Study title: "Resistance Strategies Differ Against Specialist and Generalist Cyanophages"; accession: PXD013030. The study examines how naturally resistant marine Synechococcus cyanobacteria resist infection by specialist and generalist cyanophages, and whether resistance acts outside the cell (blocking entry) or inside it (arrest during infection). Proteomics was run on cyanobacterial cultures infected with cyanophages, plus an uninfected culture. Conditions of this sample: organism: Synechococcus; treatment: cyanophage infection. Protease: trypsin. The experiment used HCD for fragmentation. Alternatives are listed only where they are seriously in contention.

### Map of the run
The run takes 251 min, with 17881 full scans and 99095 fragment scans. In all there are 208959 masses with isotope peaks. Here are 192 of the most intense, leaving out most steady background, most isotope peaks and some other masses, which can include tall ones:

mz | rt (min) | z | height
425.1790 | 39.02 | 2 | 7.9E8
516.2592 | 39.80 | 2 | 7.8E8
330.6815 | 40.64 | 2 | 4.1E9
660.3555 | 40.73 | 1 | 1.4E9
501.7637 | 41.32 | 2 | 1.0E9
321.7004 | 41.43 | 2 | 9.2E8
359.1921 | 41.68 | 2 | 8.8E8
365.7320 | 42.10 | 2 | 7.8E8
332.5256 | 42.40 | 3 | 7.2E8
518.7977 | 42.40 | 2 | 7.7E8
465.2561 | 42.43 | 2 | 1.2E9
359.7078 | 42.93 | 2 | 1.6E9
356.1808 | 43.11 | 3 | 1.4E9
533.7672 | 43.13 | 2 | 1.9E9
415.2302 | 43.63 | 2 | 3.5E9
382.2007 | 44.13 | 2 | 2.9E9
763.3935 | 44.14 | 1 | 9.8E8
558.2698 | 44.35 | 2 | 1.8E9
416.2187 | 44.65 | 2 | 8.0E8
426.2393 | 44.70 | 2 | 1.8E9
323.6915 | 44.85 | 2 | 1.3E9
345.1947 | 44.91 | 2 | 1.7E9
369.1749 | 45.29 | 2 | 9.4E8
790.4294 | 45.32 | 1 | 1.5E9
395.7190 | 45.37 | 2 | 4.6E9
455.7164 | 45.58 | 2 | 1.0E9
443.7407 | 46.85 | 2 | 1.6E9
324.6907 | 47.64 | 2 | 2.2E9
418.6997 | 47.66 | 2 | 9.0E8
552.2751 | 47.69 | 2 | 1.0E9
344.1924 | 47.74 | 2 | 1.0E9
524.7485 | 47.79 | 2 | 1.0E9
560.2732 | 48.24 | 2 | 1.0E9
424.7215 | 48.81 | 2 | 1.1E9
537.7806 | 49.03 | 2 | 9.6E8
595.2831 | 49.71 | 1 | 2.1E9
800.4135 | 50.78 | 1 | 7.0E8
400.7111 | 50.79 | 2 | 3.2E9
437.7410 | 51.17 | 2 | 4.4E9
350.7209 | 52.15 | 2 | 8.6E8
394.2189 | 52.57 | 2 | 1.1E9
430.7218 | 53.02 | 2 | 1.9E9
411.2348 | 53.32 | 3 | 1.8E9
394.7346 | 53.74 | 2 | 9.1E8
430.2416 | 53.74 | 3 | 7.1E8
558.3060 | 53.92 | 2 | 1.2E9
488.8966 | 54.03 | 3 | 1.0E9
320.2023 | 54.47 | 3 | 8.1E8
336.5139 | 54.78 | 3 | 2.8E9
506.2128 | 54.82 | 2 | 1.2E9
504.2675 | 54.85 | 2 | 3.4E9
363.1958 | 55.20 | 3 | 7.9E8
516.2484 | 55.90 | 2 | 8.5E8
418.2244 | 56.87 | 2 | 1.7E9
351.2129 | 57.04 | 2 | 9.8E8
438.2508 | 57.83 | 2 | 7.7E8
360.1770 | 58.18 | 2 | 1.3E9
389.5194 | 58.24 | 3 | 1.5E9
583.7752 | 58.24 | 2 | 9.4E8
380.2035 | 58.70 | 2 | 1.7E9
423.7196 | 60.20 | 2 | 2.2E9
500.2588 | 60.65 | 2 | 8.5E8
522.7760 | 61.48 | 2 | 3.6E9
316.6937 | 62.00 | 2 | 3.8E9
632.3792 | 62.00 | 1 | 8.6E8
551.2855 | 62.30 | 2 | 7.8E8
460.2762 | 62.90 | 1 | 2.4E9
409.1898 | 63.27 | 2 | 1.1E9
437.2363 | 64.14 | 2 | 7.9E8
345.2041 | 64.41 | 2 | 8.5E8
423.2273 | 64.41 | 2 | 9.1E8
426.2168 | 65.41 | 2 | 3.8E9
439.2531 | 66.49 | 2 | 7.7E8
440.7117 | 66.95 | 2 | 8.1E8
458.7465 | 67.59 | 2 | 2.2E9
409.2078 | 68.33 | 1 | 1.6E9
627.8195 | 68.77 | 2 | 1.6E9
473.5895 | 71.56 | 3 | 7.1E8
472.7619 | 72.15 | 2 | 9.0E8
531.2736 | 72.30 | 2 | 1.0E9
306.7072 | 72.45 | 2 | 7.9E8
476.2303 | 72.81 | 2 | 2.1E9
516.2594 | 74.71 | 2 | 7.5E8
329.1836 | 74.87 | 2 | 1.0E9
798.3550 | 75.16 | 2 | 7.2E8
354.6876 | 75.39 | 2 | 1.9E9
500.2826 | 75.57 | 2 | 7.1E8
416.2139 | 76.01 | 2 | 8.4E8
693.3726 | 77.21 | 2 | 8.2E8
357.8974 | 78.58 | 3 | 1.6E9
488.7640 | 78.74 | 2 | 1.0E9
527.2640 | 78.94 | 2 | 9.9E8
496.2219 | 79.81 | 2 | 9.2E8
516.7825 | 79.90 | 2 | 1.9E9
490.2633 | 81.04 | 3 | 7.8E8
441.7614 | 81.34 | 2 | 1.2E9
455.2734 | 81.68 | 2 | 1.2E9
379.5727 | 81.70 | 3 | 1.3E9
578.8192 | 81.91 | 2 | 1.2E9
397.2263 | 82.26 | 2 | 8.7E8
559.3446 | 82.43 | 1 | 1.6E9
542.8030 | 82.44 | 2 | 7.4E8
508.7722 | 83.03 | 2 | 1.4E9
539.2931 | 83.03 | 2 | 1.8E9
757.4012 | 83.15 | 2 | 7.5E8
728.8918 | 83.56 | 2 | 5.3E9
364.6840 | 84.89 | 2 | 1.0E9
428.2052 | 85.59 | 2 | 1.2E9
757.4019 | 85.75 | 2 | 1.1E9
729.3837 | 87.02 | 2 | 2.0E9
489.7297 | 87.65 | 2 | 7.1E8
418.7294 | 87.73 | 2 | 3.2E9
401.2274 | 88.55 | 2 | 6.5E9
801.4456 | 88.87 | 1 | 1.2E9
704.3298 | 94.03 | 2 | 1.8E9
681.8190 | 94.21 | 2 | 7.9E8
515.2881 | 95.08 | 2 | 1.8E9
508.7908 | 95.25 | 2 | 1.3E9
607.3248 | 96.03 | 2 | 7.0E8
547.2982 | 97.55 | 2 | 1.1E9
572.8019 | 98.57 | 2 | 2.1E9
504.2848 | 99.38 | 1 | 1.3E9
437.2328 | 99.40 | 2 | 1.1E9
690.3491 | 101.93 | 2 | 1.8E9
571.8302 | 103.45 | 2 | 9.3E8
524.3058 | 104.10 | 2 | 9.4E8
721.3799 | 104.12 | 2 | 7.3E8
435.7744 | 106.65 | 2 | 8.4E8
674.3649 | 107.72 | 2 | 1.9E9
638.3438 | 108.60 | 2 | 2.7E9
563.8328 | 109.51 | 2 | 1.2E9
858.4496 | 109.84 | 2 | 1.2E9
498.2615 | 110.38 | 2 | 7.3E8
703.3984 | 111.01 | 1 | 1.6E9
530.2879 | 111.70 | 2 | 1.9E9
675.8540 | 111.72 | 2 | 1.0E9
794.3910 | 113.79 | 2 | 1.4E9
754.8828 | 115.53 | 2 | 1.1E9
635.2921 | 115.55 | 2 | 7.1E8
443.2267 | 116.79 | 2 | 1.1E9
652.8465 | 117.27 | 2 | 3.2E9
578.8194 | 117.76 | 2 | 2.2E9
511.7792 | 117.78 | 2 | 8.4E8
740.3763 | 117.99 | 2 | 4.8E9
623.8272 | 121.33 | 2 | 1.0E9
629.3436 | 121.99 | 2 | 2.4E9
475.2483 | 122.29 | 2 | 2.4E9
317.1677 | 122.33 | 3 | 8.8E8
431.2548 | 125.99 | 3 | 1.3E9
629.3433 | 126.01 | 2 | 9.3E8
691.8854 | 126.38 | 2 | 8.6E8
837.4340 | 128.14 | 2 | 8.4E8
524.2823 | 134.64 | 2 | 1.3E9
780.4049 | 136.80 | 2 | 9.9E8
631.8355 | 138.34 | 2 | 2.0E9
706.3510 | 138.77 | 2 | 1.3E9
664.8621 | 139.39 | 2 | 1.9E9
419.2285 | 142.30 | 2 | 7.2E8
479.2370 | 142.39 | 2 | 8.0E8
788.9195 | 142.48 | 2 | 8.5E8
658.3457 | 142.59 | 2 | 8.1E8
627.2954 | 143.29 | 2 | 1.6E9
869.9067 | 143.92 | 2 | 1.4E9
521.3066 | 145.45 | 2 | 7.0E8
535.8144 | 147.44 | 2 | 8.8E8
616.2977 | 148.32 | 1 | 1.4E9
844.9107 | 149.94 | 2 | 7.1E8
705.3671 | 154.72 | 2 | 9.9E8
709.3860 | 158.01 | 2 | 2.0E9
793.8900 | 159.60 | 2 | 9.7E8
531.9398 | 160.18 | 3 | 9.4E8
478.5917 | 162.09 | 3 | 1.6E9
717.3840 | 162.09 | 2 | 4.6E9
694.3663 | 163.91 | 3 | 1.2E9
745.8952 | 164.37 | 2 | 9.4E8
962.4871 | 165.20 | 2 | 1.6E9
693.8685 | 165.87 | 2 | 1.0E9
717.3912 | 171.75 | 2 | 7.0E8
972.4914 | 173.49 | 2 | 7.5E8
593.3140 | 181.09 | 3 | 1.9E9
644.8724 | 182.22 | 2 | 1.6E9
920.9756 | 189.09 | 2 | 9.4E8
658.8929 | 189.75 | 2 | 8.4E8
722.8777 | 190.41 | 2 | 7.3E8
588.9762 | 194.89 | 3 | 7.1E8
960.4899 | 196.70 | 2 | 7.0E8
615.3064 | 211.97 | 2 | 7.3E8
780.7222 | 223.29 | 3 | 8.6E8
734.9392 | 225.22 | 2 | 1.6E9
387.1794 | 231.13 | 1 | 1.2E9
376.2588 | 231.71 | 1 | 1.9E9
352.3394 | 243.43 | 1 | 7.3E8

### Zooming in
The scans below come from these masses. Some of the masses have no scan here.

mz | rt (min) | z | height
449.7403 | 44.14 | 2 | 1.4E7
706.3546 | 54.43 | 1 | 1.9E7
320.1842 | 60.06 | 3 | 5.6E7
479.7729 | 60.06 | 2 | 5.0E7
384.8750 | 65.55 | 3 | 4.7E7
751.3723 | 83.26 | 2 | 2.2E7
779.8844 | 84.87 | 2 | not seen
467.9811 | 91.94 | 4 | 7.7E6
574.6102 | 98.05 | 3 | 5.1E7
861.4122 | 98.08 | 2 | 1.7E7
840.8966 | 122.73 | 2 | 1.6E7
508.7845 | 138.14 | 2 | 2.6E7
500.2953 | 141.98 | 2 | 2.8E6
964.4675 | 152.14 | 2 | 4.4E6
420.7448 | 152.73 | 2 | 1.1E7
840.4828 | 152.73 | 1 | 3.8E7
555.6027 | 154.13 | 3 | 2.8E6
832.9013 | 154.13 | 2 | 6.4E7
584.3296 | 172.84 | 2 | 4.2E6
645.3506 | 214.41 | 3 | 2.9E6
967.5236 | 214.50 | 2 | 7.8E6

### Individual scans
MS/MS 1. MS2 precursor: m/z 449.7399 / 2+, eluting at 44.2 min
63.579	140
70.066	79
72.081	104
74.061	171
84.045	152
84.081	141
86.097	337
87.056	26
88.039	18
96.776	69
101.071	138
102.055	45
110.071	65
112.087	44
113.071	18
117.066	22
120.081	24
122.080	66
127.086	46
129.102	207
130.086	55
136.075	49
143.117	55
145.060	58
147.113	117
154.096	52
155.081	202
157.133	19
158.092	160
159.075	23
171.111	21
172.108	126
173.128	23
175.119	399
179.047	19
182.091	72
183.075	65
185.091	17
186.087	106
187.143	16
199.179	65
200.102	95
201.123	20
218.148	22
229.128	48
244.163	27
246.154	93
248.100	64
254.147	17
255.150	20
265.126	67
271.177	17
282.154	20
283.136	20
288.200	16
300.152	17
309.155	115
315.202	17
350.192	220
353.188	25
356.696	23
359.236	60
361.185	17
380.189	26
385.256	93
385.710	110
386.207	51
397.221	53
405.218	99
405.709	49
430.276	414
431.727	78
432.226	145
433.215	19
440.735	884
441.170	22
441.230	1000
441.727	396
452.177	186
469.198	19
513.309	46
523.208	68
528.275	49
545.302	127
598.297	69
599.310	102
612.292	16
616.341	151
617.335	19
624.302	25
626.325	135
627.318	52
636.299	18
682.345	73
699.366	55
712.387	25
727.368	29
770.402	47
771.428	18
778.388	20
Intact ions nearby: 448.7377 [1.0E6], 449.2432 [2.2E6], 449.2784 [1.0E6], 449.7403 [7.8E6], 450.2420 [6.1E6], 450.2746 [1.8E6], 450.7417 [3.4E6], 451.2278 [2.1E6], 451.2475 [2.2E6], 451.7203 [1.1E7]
Suggested sequence: QAADQLPR
Probability correct: 0.95
Fragment matches: y1 175.12, y3 385.26, y4 513.31, y6 699.37, y6++ 350.19, y7 770.40, y7++ 385.71, b2 200.10, y1-NH3 158.09, y6-NH3 682.35, b2-H2O 182.09, b2-NH3 183.08, a1 101.07, a2 172.11, p-H2O++ 440.74, p-NH3++ 441.23, imm P 70.07, imm Q-NH3 84.05, imm L/I 86.10, imm D 88.04, imm R-NH3 112.09

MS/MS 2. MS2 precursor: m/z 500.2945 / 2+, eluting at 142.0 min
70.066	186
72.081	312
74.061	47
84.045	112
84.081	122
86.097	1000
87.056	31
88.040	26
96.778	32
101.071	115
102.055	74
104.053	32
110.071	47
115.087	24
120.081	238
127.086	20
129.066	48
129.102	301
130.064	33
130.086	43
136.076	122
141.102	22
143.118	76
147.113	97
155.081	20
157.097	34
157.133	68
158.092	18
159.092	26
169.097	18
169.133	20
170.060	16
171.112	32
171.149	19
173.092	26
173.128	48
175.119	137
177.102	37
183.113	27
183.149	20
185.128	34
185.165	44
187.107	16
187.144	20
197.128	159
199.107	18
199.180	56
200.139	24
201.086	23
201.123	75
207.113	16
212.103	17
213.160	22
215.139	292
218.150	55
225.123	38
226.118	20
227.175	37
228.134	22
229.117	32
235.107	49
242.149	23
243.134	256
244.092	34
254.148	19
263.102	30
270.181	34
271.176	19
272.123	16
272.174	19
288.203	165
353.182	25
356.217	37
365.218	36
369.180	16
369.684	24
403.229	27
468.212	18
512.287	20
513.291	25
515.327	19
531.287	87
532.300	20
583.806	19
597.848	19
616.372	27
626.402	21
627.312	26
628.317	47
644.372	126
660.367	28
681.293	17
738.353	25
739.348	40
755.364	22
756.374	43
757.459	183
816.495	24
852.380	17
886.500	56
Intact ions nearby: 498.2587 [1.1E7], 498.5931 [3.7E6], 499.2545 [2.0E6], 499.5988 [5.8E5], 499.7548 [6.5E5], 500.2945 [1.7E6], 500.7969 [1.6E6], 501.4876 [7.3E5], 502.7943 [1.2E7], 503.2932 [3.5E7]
Suggested sequence: IEIIQDLR
Probability correct: 0.99
Fragment matches: y1 175.12, y2 288.20, y3 403.23, y4 531.29, y5 644.37, y6 757.46, y7 886.50, b2 243.13, b3 356.22, y1-NH3 158.09, y2-NH3 271.18, b2-H2O 225.12, a2 215.14, imm E-H2O 84.05, imm L/I 86.10, imm D 88.04, imm Q 101.07, imm E 102.06

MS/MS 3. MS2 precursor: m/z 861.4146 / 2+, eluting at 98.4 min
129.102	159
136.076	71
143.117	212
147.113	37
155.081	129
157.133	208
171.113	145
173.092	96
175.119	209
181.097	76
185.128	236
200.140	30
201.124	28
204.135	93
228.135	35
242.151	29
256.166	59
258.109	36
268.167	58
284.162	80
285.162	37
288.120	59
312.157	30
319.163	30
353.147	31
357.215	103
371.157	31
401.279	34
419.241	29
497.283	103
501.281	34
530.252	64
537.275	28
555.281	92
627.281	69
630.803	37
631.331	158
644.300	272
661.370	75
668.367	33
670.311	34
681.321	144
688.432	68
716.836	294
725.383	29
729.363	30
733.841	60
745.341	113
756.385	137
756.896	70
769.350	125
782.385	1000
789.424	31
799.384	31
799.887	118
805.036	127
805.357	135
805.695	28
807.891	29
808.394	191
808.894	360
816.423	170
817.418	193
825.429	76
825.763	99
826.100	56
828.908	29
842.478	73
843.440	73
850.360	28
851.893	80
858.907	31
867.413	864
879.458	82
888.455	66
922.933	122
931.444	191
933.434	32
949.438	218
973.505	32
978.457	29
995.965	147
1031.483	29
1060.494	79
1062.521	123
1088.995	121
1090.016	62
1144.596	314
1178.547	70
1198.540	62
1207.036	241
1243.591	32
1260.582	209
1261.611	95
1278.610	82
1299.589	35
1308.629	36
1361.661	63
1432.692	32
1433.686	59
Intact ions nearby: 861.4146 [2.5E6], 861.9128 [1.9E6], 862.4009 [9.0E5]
Suggested sequence: AIAM(+57.02)SELGFTPNNDGK
Probability correct: 0.90
Fragment matches: y1 147.11, y2 204.14, y3 319.16, y6 644.30, y7 745.34, y9 949.44, y10 1062.52, y12 1278.61, y13++ 733.84, y14++ 769.35, b2 185.13, b3 256.17, y1-H2O 129.10, y6-NH3 627.28, y12-H2O 1260.58, y12-H2O++ 630.80, a2 157.13

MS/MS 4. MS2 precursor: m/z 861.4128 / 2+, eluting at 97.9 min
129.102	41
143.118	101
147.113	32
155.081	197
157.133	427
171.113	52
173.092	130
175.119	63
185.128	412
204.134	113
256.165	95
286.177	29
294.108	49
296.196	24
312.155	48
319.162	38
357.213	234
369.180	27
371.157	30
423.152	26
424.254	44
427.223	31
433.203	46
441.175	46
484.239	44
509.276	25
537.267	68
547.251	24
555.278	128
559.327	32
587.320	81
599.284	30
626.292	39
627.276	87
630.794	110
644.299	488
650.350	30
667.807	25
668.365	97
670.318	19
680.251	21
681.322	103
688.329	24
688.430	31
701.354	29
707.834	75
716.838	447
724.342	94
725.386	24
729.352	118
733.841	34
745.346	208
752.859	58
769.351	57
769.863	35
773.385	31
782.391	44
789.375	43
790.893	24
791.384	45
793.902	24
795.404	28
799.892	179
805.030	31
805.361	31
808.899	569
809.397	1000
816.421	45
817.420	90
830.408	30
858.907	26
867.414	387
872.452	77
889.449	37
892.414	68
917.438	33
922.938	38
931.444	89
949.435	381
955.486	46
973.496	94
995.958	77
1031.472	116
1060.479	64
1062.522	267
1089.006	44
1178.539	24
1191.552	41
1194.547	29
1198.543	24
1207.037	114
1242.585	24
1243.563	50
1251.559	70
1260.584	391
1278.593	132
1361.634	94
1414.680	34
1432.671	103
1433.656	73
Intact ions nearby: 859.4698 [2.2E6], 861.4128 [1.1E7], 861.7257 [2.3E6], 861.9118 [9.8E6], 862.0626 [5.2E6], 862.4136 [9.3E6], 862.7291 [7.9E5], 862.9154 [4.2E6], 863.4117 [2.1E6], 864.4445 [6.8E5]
The same precursor as scan 3. Recurring here: scan 3's y2, y3, y6, y7, y9, y10, y12 and y14++.
Suggested sequence: AIAM(+57.02)SELGFTPNNDGK
Probability correct: 0.90
Fragment matches: y1 147.11, y2 204.13, y3 319.16, y4 433.20, y5 547.25, y6 644.30, y7 745.35, y8 892.41, y9 949.44, y10 1062.52, y11 1191.55, y12 1278.59, y14++ 769.35, b2 185.13, b3 256.17, b7 773.39, b8 830.41, y1-H2O 129.10, y6-H2O 626.29, y6-NH3 627.28, y12-H2O 1260.58, y12-H2O++ 630.79, a2 157.13, int. PNND 441.18

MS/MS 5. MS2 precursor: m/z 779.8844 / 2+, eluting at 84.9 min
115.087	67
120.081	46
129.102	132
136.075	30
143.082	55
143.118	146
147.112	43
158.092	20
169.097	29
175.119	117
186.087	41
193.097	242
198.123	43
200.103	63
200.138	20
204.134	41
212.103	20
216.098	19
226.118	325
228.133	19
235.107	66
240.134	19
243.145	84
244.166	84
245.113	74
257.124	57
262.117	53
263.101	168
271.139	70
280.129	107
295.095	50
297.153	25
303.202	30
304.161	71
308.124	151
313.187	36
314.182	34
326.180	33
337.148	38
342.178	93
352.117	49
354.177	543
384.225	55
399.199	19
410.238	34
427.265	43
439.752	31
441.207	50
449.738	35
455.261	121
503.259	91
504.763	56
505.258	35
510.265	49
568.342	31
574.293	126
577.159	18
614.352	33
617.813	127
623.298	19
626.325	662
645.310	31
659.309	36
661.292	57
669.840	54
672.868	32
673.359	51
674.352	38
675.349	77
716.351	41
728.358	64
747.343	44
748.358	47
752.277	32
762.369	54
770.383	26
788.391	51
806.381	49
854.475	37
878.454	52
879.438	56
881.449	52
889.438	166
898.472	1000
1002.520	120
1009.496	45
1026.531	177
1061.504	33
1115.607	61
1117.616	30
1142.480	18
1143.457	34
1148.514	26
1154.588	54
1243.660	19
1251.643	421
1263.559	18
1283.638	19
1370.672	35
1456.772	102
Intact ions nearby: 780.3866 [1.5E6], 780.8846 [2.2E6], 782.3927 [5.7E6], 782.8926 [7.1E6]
Suggested sequence: (+57.02)-YSPQQPQVAGAAER
Probability correct: 0.85
Alternative assignments: something unlisted (0.15)
Fragment matches: y1 175.12, y2 304.16, y5 503.26, y6 574.29, y7 673.36, y9 898.47, y9++ 449.74, y10 1026.53, y11 1154.59, y12 1251.64, y12++ 626.33, y13++ 669.84, b2 308.12, b5 661.29, y1-NH3 158.09, y9-NH3 881.45, y10-NH3 1009.50, y10-H2O++ 504.76, y10-NH3++ 505.26, y12-NH3++ 617.81, a1 193.10, a2 280.13, int. AA-CO 115.09, int. AA 143.08, int. PQ-CO 198.12, int. AGA 200.10, int. QV-CO 200.14, int. PQ 226.12, int. QV 228.13, int. QQ 257.12, int. AGAA 271.14, int. PQQ 354.18, int. SPQQ 441.21, imm Y 136.08

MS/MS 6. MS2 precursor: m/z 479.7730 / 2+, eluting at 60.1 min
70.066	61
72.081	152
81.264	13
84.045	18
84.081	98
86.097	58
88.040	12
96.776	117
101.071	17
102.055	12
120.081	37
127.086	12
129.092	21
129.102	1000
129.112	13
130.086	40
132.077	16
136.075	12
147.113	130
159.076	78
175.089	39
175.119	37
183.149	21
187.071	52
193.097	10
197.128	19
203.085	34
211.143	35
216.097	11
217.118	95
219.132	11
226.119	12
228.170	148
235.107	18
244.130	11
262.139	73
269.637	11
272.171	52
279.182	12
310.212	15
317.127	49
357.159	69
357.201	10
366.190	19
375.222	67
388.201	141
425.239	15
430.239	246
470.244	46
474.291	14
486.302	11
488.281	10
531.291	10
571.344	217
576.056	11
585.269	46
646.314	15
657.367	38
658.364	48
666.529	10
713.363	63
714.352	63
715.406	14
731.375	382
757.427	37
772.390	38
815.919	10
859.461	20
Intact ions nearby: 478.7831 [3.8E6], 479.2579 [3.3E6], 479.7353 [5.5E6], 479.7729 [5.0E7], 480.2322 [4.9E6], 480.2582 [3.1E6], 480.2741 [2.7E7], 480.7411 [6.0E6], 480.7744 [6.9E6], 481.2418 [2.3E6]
Suggested sequence: VKC(+57.02)PVLDK
Probability correct: 0.99
Fragment matches: y1 147.11, y2 262.14, y3 375.22, y4 474.29, y5 571.34, y6 731.38, y6++ 366.19, y7 859.46, y7++ 430.24, b2 228.17, b3 388.20, y1-H2O 129.10, y1-NH3 130.09, y2-H2O 244.13, y6-H2O 713.36, y6-NH3 714.35, b2-NH3 211.14, int. PV 197.13, int. PVL 310.21, int. C(+57.02)PV 357.16, int. PVLD 425.24, int. C(+57.02)PVL 470.24, imm P 70.07, imm V 72.08, imm K-NH3 84.08, imm L/I 86.10, imm D 88.04

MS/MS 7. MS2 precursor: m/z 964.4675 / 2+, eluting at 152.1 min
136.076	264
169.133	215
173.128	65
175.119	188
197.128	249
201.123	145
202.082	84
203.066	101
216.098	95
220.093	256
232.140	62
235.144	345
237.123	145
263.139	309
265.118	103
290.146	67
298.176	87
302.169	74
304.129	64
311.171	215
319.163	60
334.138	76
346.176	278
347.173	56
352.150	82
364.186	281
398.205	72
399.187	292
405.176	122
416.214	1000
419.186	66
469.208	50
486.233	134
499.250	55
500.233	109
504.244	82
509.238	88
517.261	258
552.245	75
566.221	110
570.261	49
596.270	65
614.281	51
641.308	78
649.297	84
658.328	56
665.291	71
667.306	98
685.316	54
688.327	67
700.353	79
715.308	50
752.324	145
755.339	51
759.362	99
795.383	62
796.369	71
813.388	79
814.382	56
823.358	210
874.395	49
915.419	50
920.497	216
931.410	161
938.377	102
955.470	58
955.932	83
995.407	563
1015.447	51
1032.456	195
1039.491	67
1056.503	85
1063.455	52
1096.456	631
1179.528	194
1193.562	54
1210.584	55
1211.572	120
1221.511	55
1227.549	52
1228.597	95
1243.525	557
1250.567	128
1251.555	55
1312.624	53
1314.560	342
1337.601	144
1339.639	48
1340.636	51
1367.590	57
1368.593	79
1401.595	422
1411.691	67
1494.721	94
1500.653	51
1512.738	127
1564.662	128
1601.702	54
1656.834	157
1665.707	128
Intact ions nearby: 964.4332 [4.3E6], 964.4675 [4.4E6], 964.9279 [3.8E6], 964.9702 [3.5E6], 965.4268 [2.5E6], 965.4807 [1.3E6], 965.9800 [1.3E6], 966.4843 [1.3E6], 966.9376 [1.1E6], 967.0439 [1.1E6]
Suggested sequence: TVTPVSDPC(+57.02)VGNLATPVNS
Probability correct: 0.90
Fragment matches: y2 220.09, y3 319.16, y4 416.21, y5 517.26, y12 1228.60, b2 201.12, b3 302.17, b7 700.35, b10 1056.50, b13 1340.64, b14 1411.69, b15 1512.74, y2-H2O 202.08, y2-NH3 203.07, y4-H2O 398.21, y4-NH3 399.19, y5-H2O 499.25, y5-NH3 500.23, y12-H2O 1210.58, y12-NH3 1211.57, b15-H2O 1494.72, a2 173.13, p-H2O++ 955.47, int. VTP 298.18, int. PVN 311.17, int. PC(+57.02)VGNL 641.31

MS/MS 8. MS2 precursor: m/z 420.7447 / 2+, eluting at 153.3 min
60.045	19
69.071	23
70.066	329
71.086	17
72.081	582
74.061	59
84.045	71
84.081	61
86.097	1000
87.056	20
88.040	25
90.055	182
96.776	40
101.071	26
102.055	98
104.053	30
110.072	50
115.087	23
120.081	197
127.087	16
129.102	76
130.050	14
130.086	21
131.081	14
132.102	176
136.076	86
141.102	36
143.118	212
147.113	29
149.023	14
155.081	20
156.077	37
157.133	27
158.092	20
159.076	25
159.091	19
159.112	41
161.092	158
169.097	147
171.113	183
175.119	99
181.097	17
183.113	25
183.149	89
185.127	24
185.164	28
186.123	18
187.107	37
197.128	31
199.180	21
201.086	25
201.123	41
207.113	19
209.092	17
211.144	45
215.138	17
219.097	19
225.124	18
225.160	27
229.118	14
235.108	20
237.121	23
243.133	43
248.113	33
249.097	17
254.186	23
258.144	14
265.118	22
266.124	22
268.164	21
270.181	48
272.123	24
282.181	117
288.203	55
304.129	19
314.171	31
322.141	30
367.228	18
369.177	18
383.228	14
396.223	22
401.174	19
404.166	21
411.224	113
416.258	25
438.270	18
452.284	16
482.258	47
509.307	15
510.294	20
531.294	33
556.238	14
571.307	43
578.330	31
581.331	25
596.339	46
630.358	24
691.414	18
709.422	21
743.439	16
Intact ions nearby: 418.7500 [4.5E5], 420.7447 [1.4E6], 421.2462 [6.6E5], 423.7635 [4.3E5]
Suggested sequence: GLVPAIEAA
Probability correct: 0.70
Alternative assignments: something unlisted (0.30)
Fragment matches: y1 90.06, y2 161.09, y6 571.31, b2 171.11, b3 270.18, b5 438.27, y3-H2O 272.12, a2 143.12, int. PA-CO 141.10, int. AI-CO 157.13, int. PA 169.10, int. AI 185.13, int. VP 197.13, int. EA 201.09, int. IE-CO 215.14, int. IE-H2O 225.12, int. IE 243.13, int. VPA 268.16, int. PAI 282.18, int. AIE 314.17, int. PAIE 411.22, int. PAIEA 482.26, imm P 70.07, imm V 72.08, imm E-H2O 84.05, imm L/I 86.10, imm E 102.06

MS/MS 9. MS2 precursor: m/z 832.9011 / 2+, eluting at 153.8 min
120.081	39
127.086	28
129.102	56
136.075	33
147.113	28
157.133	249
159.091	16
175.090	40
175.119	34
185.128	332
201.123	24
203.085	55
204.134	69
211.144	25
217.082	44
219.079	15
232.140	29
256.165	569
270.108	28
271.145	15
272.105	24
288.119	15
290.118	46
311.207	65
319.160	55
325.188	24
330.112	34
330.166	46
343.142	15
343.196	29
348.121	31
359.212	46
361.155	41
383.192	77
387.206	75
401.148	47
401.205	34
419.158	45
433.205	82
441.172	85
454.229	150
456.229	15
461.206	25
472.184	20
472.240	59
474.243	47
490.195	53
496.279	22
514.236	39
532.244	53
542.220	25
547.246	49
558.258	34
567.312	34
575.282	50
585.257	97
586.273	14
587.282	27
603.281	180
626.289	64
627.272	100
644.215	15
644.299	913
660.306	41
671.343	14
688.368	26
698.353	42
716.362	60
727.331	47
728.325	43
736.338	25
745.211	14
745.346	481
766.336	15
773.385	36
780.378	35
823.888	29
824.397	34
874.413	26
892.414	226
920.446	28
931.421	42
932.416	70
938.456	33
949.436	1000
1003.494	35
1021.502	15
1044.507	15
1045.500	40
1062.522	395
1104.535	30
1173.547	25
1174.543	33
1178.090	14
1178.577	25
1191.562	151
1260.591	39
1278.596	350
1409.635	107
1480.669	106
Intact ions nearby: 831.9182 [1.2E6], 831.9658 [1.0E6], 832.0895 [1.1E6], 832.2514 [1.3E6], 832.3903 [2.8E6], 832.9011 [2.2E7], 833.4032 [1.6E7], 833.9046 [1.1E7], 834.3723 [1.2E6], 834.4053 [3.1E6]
Against scan 4, this peptide measures about 57.02 Da lighter. Recurring here: that scan's y5, y6, y7, y8, y9, y10, y11 and y12. Moved by the same mass: scan 4's b7 to 716.36, b8 to 773.39.
Suggested sequence: AIAMSELGFTPNNDGK
Probability correct: 0.99
Fragment matches: y1 147.11, y2 204.13, y3 319.16, y4 433.21, y5 547.25, y6 644.30, y7 745.35, y8 892.41, y9 949.44, y10 1062.52, y11 1191.56, y12 1278.60, y13 1409.64, y14 1480.67, b2 185.13, b3 256.17, b4 387.21, b6 603.28, b7 716.36, b8 773.39, b9 920.45, b10 1021.50, y1-H2O 129.10, y6-H2O 626.29, y6-NH3 627.27, y7-H2O 727.33, y7-NH3 728.33, y9-H2O 931.42, y9-NH3 932.42, y10-H2O 1044.51, y10-NH3 1045.50, y11-H2O 1173.55, y11-NH3 1174.54, y11-H2O++ 587.28, y12-H2O 1260.59, b5-H2O 456.23, b7-H2O 698.35, b10-H2O 1003.49, a2 157.13, a4 359.21, a6 575.28, a7 688.37, p-H2O++ 823.89, int. AM-CO 175.09, int. AM 203.09, int. SE 217.08, int. MS 219.08, int. AMS-H2O 272.11, int. AMS 290.12, int. MSE-H2O 330.11, int. SEL 330.17, int. MSE 348.12, int. AMSE 419.16, int. PNND 441.17, int. MSEL 461.21, imm F 120.08

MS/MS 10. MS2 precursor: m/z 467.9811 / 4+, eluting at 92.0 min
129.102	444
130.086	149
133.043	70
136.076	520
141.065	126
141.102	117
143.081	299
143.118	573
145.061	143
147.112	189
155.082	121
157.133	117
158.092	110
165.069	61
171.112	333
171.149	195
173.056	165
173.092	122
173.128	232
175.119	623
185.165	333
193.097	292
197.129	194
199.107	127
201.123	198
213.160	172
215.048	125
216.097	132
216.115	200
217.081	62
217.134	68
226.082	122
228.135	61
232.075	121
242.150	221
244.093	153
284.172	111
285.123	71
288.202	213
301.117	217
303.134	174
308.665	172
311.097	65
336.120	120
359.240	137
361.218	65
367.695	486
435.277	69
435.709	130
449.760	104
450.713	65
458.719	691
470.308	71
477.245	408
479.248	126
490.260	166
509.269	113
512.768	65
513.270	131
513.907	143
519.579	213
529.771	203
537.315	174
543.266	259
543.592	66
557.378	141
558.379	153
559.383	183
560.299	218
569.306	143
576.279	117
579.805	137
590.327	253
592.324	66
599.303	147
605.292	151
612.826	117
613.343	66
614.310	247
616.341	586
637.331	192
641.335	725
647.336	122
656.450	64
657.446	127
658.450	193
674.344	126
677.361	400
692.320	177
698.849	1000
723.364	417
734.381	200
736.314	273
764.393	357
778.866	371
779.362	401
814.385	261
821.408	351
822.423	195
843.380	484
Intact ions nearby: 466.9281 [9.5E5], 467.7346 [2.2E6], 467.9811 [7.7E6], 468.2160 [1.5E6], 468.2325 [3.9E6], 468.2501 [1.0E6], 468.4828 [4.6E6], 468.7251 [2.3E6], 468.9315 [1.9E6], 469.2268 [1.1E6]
Suggested sequence: AAVAC(+57.02)DGSLGRDEAHALR
Probability correct: 0.99
Fragment matches: y1 175.12, y2 288.20, y3 359.24, y5++ 284.17, y9++ 512.77, y10++ 569.31, y11++ 612.83, y12++ 641.34, y13++ 698.85, y14++ 778.87, y14+++ 519.58, y15++ 814.39, y16+++ 576.28, b2 143.08, b3 242.15, y1-NH3 158.09, y10-H2O++ 560.30, imm C(cam) 133.04, y14++ 13C 779.36

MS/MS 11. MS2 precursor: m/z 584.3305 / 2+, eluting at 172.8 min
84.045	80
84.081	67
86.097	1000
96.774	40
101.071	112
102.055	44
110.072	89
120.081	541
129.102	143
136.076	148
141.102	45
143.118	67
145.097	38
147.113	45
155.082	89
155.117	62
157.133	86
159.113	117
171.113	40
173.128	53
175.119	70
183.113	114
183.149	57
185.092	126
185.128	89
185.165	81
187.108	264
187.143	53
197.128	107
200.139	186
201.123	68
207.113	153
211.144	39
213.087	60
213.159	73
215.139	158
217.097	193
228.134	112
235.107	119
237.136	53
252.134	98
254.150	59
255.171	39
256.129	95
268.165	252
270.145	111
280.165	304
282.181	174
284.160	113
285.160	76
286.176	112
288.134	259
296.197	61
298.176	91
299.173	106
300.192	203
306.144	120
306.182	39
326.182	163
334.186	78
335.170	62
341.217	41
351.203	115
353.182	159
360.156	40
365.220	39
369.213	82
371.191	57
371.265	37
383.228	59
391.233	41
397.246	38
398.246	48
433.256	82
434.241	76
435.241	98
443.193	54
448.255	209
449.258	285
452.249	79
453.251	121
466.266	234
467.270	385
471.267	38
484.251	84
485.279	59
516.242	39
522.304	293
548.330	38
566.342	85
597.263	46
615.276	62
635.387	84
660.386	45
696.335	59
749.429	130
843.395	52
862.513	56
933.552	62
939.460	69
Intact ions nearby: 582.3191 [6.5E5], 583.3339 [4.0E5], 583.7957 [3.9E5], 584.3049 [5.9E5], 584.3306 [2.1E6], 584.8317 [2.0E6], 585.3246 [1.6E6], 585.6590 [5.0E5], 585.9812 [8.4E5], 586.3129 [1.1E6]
Suggested sequence: FSALNLPVHVA
Probability correct: 0.99
Fragment matches: y3 326.18, y5 522.30, y6 635.39, y7 749.43, y8 862.51, y9 933.55, b2 235.11, b3 306.14, y2-H2O 171.11, b2-H2O 217.10, b3-H2O 288.13, b5-NH3 516.24, a2 207.11, int. ALN 299.17, int. PVH 334.19, int. LNL 341.22, int. PVHV 433.26, imm L/I 86.10, imm H 110.07, imm F 120.08

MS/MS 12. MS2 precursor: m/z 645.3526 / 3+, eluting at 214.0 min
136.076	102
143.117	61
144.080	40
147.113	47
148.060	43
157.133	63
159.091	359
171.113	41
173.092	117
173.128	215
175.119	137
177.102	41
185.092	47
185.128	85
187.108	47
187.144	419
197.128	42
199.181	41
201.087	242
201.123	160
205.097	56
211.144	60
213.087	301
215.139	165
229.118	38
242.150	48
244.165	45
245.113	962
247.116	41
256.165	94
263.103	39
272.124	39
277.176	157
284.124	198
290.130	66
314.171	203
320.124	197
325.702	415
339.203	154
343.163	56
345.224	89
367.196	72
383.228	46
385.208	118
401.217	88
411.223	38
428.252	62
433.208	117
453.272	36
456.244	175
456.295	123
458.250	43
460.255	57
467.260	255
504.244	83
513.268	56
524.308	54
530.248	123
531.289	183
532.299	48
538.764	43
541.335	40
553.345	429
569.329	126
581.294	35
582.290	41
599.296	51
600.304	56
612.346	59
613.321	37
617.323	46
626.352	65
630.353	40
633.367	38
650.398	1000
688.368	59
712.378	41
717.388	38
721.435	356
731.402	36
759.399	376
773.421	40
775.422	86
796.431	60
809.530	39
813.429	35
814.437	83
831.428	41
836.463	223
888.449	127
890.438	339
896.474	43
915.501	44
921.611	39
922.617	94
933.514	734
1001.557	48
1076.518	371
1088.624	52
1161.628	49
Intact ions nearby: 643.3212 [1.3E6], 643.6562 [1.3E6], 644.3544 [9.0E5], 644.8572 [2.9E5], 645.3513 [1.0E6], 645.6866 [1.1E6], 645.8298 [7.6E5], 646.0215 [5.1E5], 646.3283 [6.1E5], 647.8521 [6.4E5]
Suggested sequence: AELAALGFDLPDAPPPLAR
Probability correct: 0.99
Fragment matches: y1 175.12, y4 456.30, y5 553.35, y5++ 277.18, y6 650.40, y6++ 325.70, y7 721.44, y8 836.46, y9 933.51, y9++ 467.26, y11 1161.63, y15++ 775.42, b2 201.09, b3 314.17, b4 385.21, b5 456.24, b6 569.33, b7 626.35, b8 773.42, b9 888.45, y6-NH3 633.37, y9-H2O 915.50, b4-H2O 367.20, a2 173.09, a5 428.25, a6 541.34, int. LG-CO 143.12, int. LA-CO 157.13, int. LG 171.11, int. GF-CO 177.10, int. PD-CO 185.09, int. LA 185.13, int. DL-CO 201.12, int. GF 205.10, int. LP 211.14, int. PD 213.09, int. DL 229.12, int. ALG 242.15, int. LAA 256.17, int. FD 263.10, int. PDA 284.12, int. GFD 320.12, int. LGFD 433.21

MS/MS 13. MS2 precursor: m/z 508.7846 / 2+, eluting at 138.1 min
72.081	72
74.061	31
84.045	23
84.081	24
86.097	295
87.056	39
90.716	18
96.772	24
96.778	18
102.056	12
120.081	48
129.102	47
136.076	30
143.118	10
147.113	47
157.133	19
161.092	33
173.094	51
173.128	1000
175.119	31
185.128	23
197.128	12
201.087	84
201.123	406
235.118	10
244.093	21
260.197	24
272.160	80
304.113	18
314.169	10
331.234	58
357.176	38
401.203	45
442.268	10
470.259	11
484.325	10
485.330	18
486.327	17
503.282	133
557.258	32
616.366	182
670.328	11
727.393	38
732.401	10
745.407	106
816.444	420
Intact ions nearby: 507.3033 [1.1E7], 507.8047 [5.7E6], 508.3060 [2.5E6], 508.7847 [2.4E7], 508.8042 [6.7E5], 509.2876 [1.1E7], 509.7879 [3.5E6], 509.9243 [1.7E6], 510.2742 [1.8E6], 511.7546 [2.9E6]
Suggested sequence: SLAEIGDALK
Probability correct: 0.99
Fragment matches: y1 147.11, y2 260.20, y3 331.23, y5 503.28, y6 616.37, y7 745.41, y8 816.44, b2 201.12, b3 272.16, b4 401.20, y1-H2O 129.10, y7-H2O 727.39, a2 173.13, int. LA-CO 157.13, int. AE-CO 173.09, int. LA 185.13, int. AE 201.09, int. GDA 244.09, int. LAE 314.17, int. IGDA 357.18, imm E-H2O 84.05, imm K-NH3 84.08, imm L/I 86.10, imm E 102.06

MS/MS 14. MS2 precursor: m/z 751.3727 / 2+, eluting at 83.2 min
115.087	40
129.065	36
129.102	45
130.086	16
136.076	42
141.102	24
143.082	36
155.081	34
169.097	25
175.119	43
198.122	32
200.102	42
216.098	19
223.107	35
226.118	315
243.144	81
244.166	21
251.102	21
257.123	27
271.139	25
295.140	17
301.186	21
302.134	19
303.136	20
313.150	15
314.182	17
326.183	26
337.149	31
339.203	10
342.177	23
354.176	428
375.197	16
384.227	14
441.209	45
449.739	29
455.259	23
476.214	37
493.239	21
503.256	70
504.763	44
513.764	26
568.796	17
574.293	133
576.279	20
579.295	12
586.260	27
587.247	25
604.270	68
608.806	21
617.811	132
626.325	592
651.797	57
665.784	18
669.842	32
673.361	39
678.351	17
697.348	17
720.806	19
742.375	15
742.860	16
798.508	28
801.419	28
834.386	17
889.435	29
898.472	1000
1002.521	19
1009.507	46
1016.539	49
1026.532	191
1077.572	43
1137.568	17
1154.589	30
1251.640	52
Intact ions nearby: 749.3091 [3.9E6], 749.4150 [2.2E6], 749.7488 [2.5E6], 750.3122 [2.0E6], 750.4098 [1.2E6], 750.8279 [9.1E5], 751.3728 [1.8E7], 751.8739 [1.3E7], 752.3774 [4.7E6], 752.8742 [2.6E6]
Relative to scan 5, the neutral mass is about 57.02 Da lighter. Recurring here: that scan's y7, y9, y9++, y10, y11, y12, y12++ and y13++. Moved by the same mass: that scan's b2 to 251.10, b5 to 604.27.
Suggested sequence: YSPQQPQVAGAAER
Probability correct: 0.99
Fragment matches: y1 175.12, y3 375.20, y5 503.26, y6 574.29, y7 673.36, y8 801.42, y9 898.47, y9++ 449.74, y10 1026.53, y10++ 513.76, y11 1154.59, y12 1251.64, y12++ 626.33, y13++ 669.84, b2 251.10, b4 476.21, b5 604.27, y10-NH3 1009.51, y10-H2O++ 504.76, y11-NH3 1137.57, y11-H2O++ 568.80, y12-NH3++ 617.81, b5-H2O 586.26, b5-NH3 587.25, a2 223.11, a5 576.28, p-NH3++ 742.86, int. AA-CO 115.09, int. AG 129.07, int. AA 143.08, int. PQ-CO 198.12, int. AGA 200.10, int. PQ 226.12, int. QQ 257.12, int. AGAA 271.14, int. SPQ-H2O 295.14, int. SPQ 313.15, int. PQQ 354.18, int. SPQQ 441.21, int. PQQPQV 678.35, imm Y 136.08

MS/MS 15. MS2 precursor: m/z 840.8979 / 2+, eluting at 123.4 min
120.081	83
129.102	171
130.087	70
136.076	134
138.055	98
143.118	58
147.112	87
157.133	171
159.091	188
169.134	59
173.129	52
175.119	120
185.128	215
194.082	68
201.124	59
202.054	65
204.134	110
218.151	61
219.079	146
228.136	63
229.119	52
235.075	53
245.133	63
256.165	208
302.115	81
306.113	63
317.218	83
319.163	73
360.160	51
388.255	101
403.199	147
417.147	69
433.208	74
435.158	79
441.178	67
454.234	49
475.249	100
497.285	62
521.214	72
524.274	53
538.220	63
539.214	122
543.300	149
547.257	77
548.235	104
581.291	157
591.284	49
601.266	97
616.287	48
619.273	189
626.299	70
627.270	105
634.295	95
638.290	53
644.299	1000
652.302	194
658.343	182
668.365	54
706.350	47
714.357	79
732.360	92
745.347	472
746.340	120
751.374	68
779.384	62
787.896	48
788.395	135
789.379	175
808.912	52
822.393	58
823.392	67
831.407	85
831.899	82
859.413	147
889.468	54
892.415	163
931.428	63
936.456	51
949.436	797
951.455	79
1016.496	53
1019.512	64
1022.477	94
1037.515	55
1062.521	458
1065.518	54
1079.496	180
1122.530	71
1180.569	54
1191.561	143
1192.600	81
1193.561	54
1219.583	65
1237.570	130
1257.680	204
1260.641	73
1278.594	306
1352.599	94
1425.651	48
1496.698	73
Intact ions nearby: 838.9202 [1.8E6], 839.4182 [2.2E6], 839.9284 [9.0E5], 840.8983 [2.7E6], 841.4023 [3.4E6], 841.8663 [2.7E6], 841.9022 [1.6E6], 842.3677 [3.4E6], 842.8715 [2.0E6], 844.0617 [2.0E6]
Compared with scan 9, this peptide measures about 15.99 Da heavier. The peaks in common include that scan's y4, y6, y7, y8, y9, y10, y11 and y12. Shifted by that mass: that scan's b4 to 403.20, b6 to 619.27, b7 to 732.36, b8 to 789.38, b9 to 936.46.
Suggested sequence: AIAM(+15.99)SELGFTPNNDGK
Probability correct: 0.99
Fragment matches: y1 147.11, y2 204.13, y3 319.16, y4 433.21, y6 644.30, y7 745.35, y8 892.42, y9 949.44, y10 1062.52, y11 1191.56, y12 1278.59, b2 185.13, b3 256.17, b4 403.20, b6 619.27, b7 732.36, b8 789.38, b9 936.46, y1-H2O 129.10, y1-NH3 130.09, y6-NH3 627.27, y9-H2O 931.43, b6-H2O 601.27, b7-CH4SO 668.37, a2 157.13, a6 591.28, p-H2O++ 831.90, int. AM(+15.99) 219.08, int. M(+15.99)S 235.08, int. AM(+15.99)S 306.11, imm F 120.08

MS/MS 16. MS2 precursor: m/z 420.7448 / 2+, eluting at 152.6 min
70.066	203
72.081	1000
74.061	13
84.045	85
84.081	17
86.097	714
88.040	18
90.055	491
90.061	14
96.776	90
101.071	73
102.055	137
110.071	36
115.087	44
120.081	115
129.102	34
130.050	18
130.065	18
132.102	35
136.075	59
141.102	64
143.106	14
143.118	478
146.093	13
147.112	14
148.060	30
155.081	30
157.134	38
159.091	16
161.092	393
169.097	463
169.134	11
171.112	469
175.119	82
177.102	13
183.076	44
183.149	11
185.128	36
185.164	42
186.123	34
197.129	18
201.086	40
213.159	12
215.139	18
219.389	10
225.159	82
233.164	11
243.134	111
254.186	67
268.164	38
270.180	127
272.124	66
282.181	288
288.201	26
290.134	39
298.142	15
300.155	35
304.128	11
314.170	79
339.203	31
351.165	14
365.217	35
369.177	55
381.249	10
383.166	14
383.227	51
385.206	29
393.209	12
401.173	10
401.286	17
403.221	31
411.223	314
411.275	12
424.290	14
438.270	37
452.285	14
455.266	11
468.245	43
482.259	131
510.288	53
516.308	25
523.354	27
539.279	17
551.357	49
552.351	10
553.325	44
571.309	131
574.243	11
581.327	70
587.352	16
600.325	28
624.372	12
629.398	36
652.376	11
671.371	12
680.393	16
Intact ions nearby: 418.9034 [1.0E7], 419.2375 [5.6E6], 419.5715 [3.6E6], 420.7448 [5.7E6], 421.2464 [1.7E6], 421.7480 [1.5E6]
Suggested sequence: GLVPAIEAA
Probability correct: 0.98
Fragment matches: y1 90.06, y2 161.09, y3 290.13, y4 403.22, y6 571.31, b2 171.11, b3 270.18, b5 438.27, b6 551.36, b7 680.39, y3-H2O 272.12, y4-H2O 385.21, a2 143.12, int. PA-CO 141.10, int. AI-CO 157.13, int. PA 169.10, int. VP-CO 169.13, int. EA-H2O 183.08, int. AI 185.13, int. LV-CO 185.16, int. VP 197.13, int. EA 201.09, int. LV 213.16, int. IE-CO 215.14, int. IE 243.13, int. VPA 268.16, int. PAI 282.18, int. AIE 314.17, int. LVPA 381.25, int. PAIE 411.22, int. PAIEA 482.26, imm P 70.07, imm V 72.08, imm E-H2O 84.05, imm L/I 86.10, imm E 102.06

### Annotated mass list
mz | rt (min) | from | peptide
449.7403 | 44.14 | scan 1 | QAADQLPR
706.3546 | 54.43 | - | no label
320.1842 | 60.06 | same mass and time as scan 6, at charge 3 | VKC(+57.02)PVLDK
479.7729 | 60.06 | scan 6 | VKC(+57.02)PVLDK
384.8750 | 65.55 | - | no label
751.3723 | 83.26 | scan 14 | YSPQQPQVAGAAER
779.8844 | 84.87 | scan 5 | (+57.02)-YSPQQPQVAGAAER
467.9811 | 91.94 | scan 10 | AAVAC(+57.02)DGSLGRDEAHALR
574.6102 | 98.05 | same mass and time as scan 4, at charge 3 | AIAM(+57.02)SELGFTPNNDGK
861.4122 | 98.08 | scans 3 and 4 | AIAM(+57.02)SELGFTPNNDGK
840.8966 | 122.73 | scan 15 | AIAM(+15.99)SELGFTPNNDGK
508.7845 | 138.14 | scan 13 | SLAEIGDALK
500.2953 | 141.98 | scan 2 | IEIIQDLR
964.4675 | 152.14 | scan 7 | TVTPVSDPC(+57.02)VGNLATPVNS
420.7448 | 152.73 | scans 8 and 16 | GLVPAIEAA
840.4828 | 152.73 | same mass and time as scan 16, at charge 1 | GLVPAIEAA
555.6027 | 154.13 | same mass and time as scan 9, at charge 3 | AIAMSELGFTPNNDGK
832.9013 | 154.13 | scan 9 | AIAMSELGFTPNNDGK
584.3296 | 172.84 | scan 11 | FSALNLPVHVA
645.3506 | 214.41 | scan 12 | AELAALGFDLPDAPPPLAR
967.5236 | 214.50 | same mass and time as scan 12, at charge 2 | AELAALGFDLPDAPPPLAR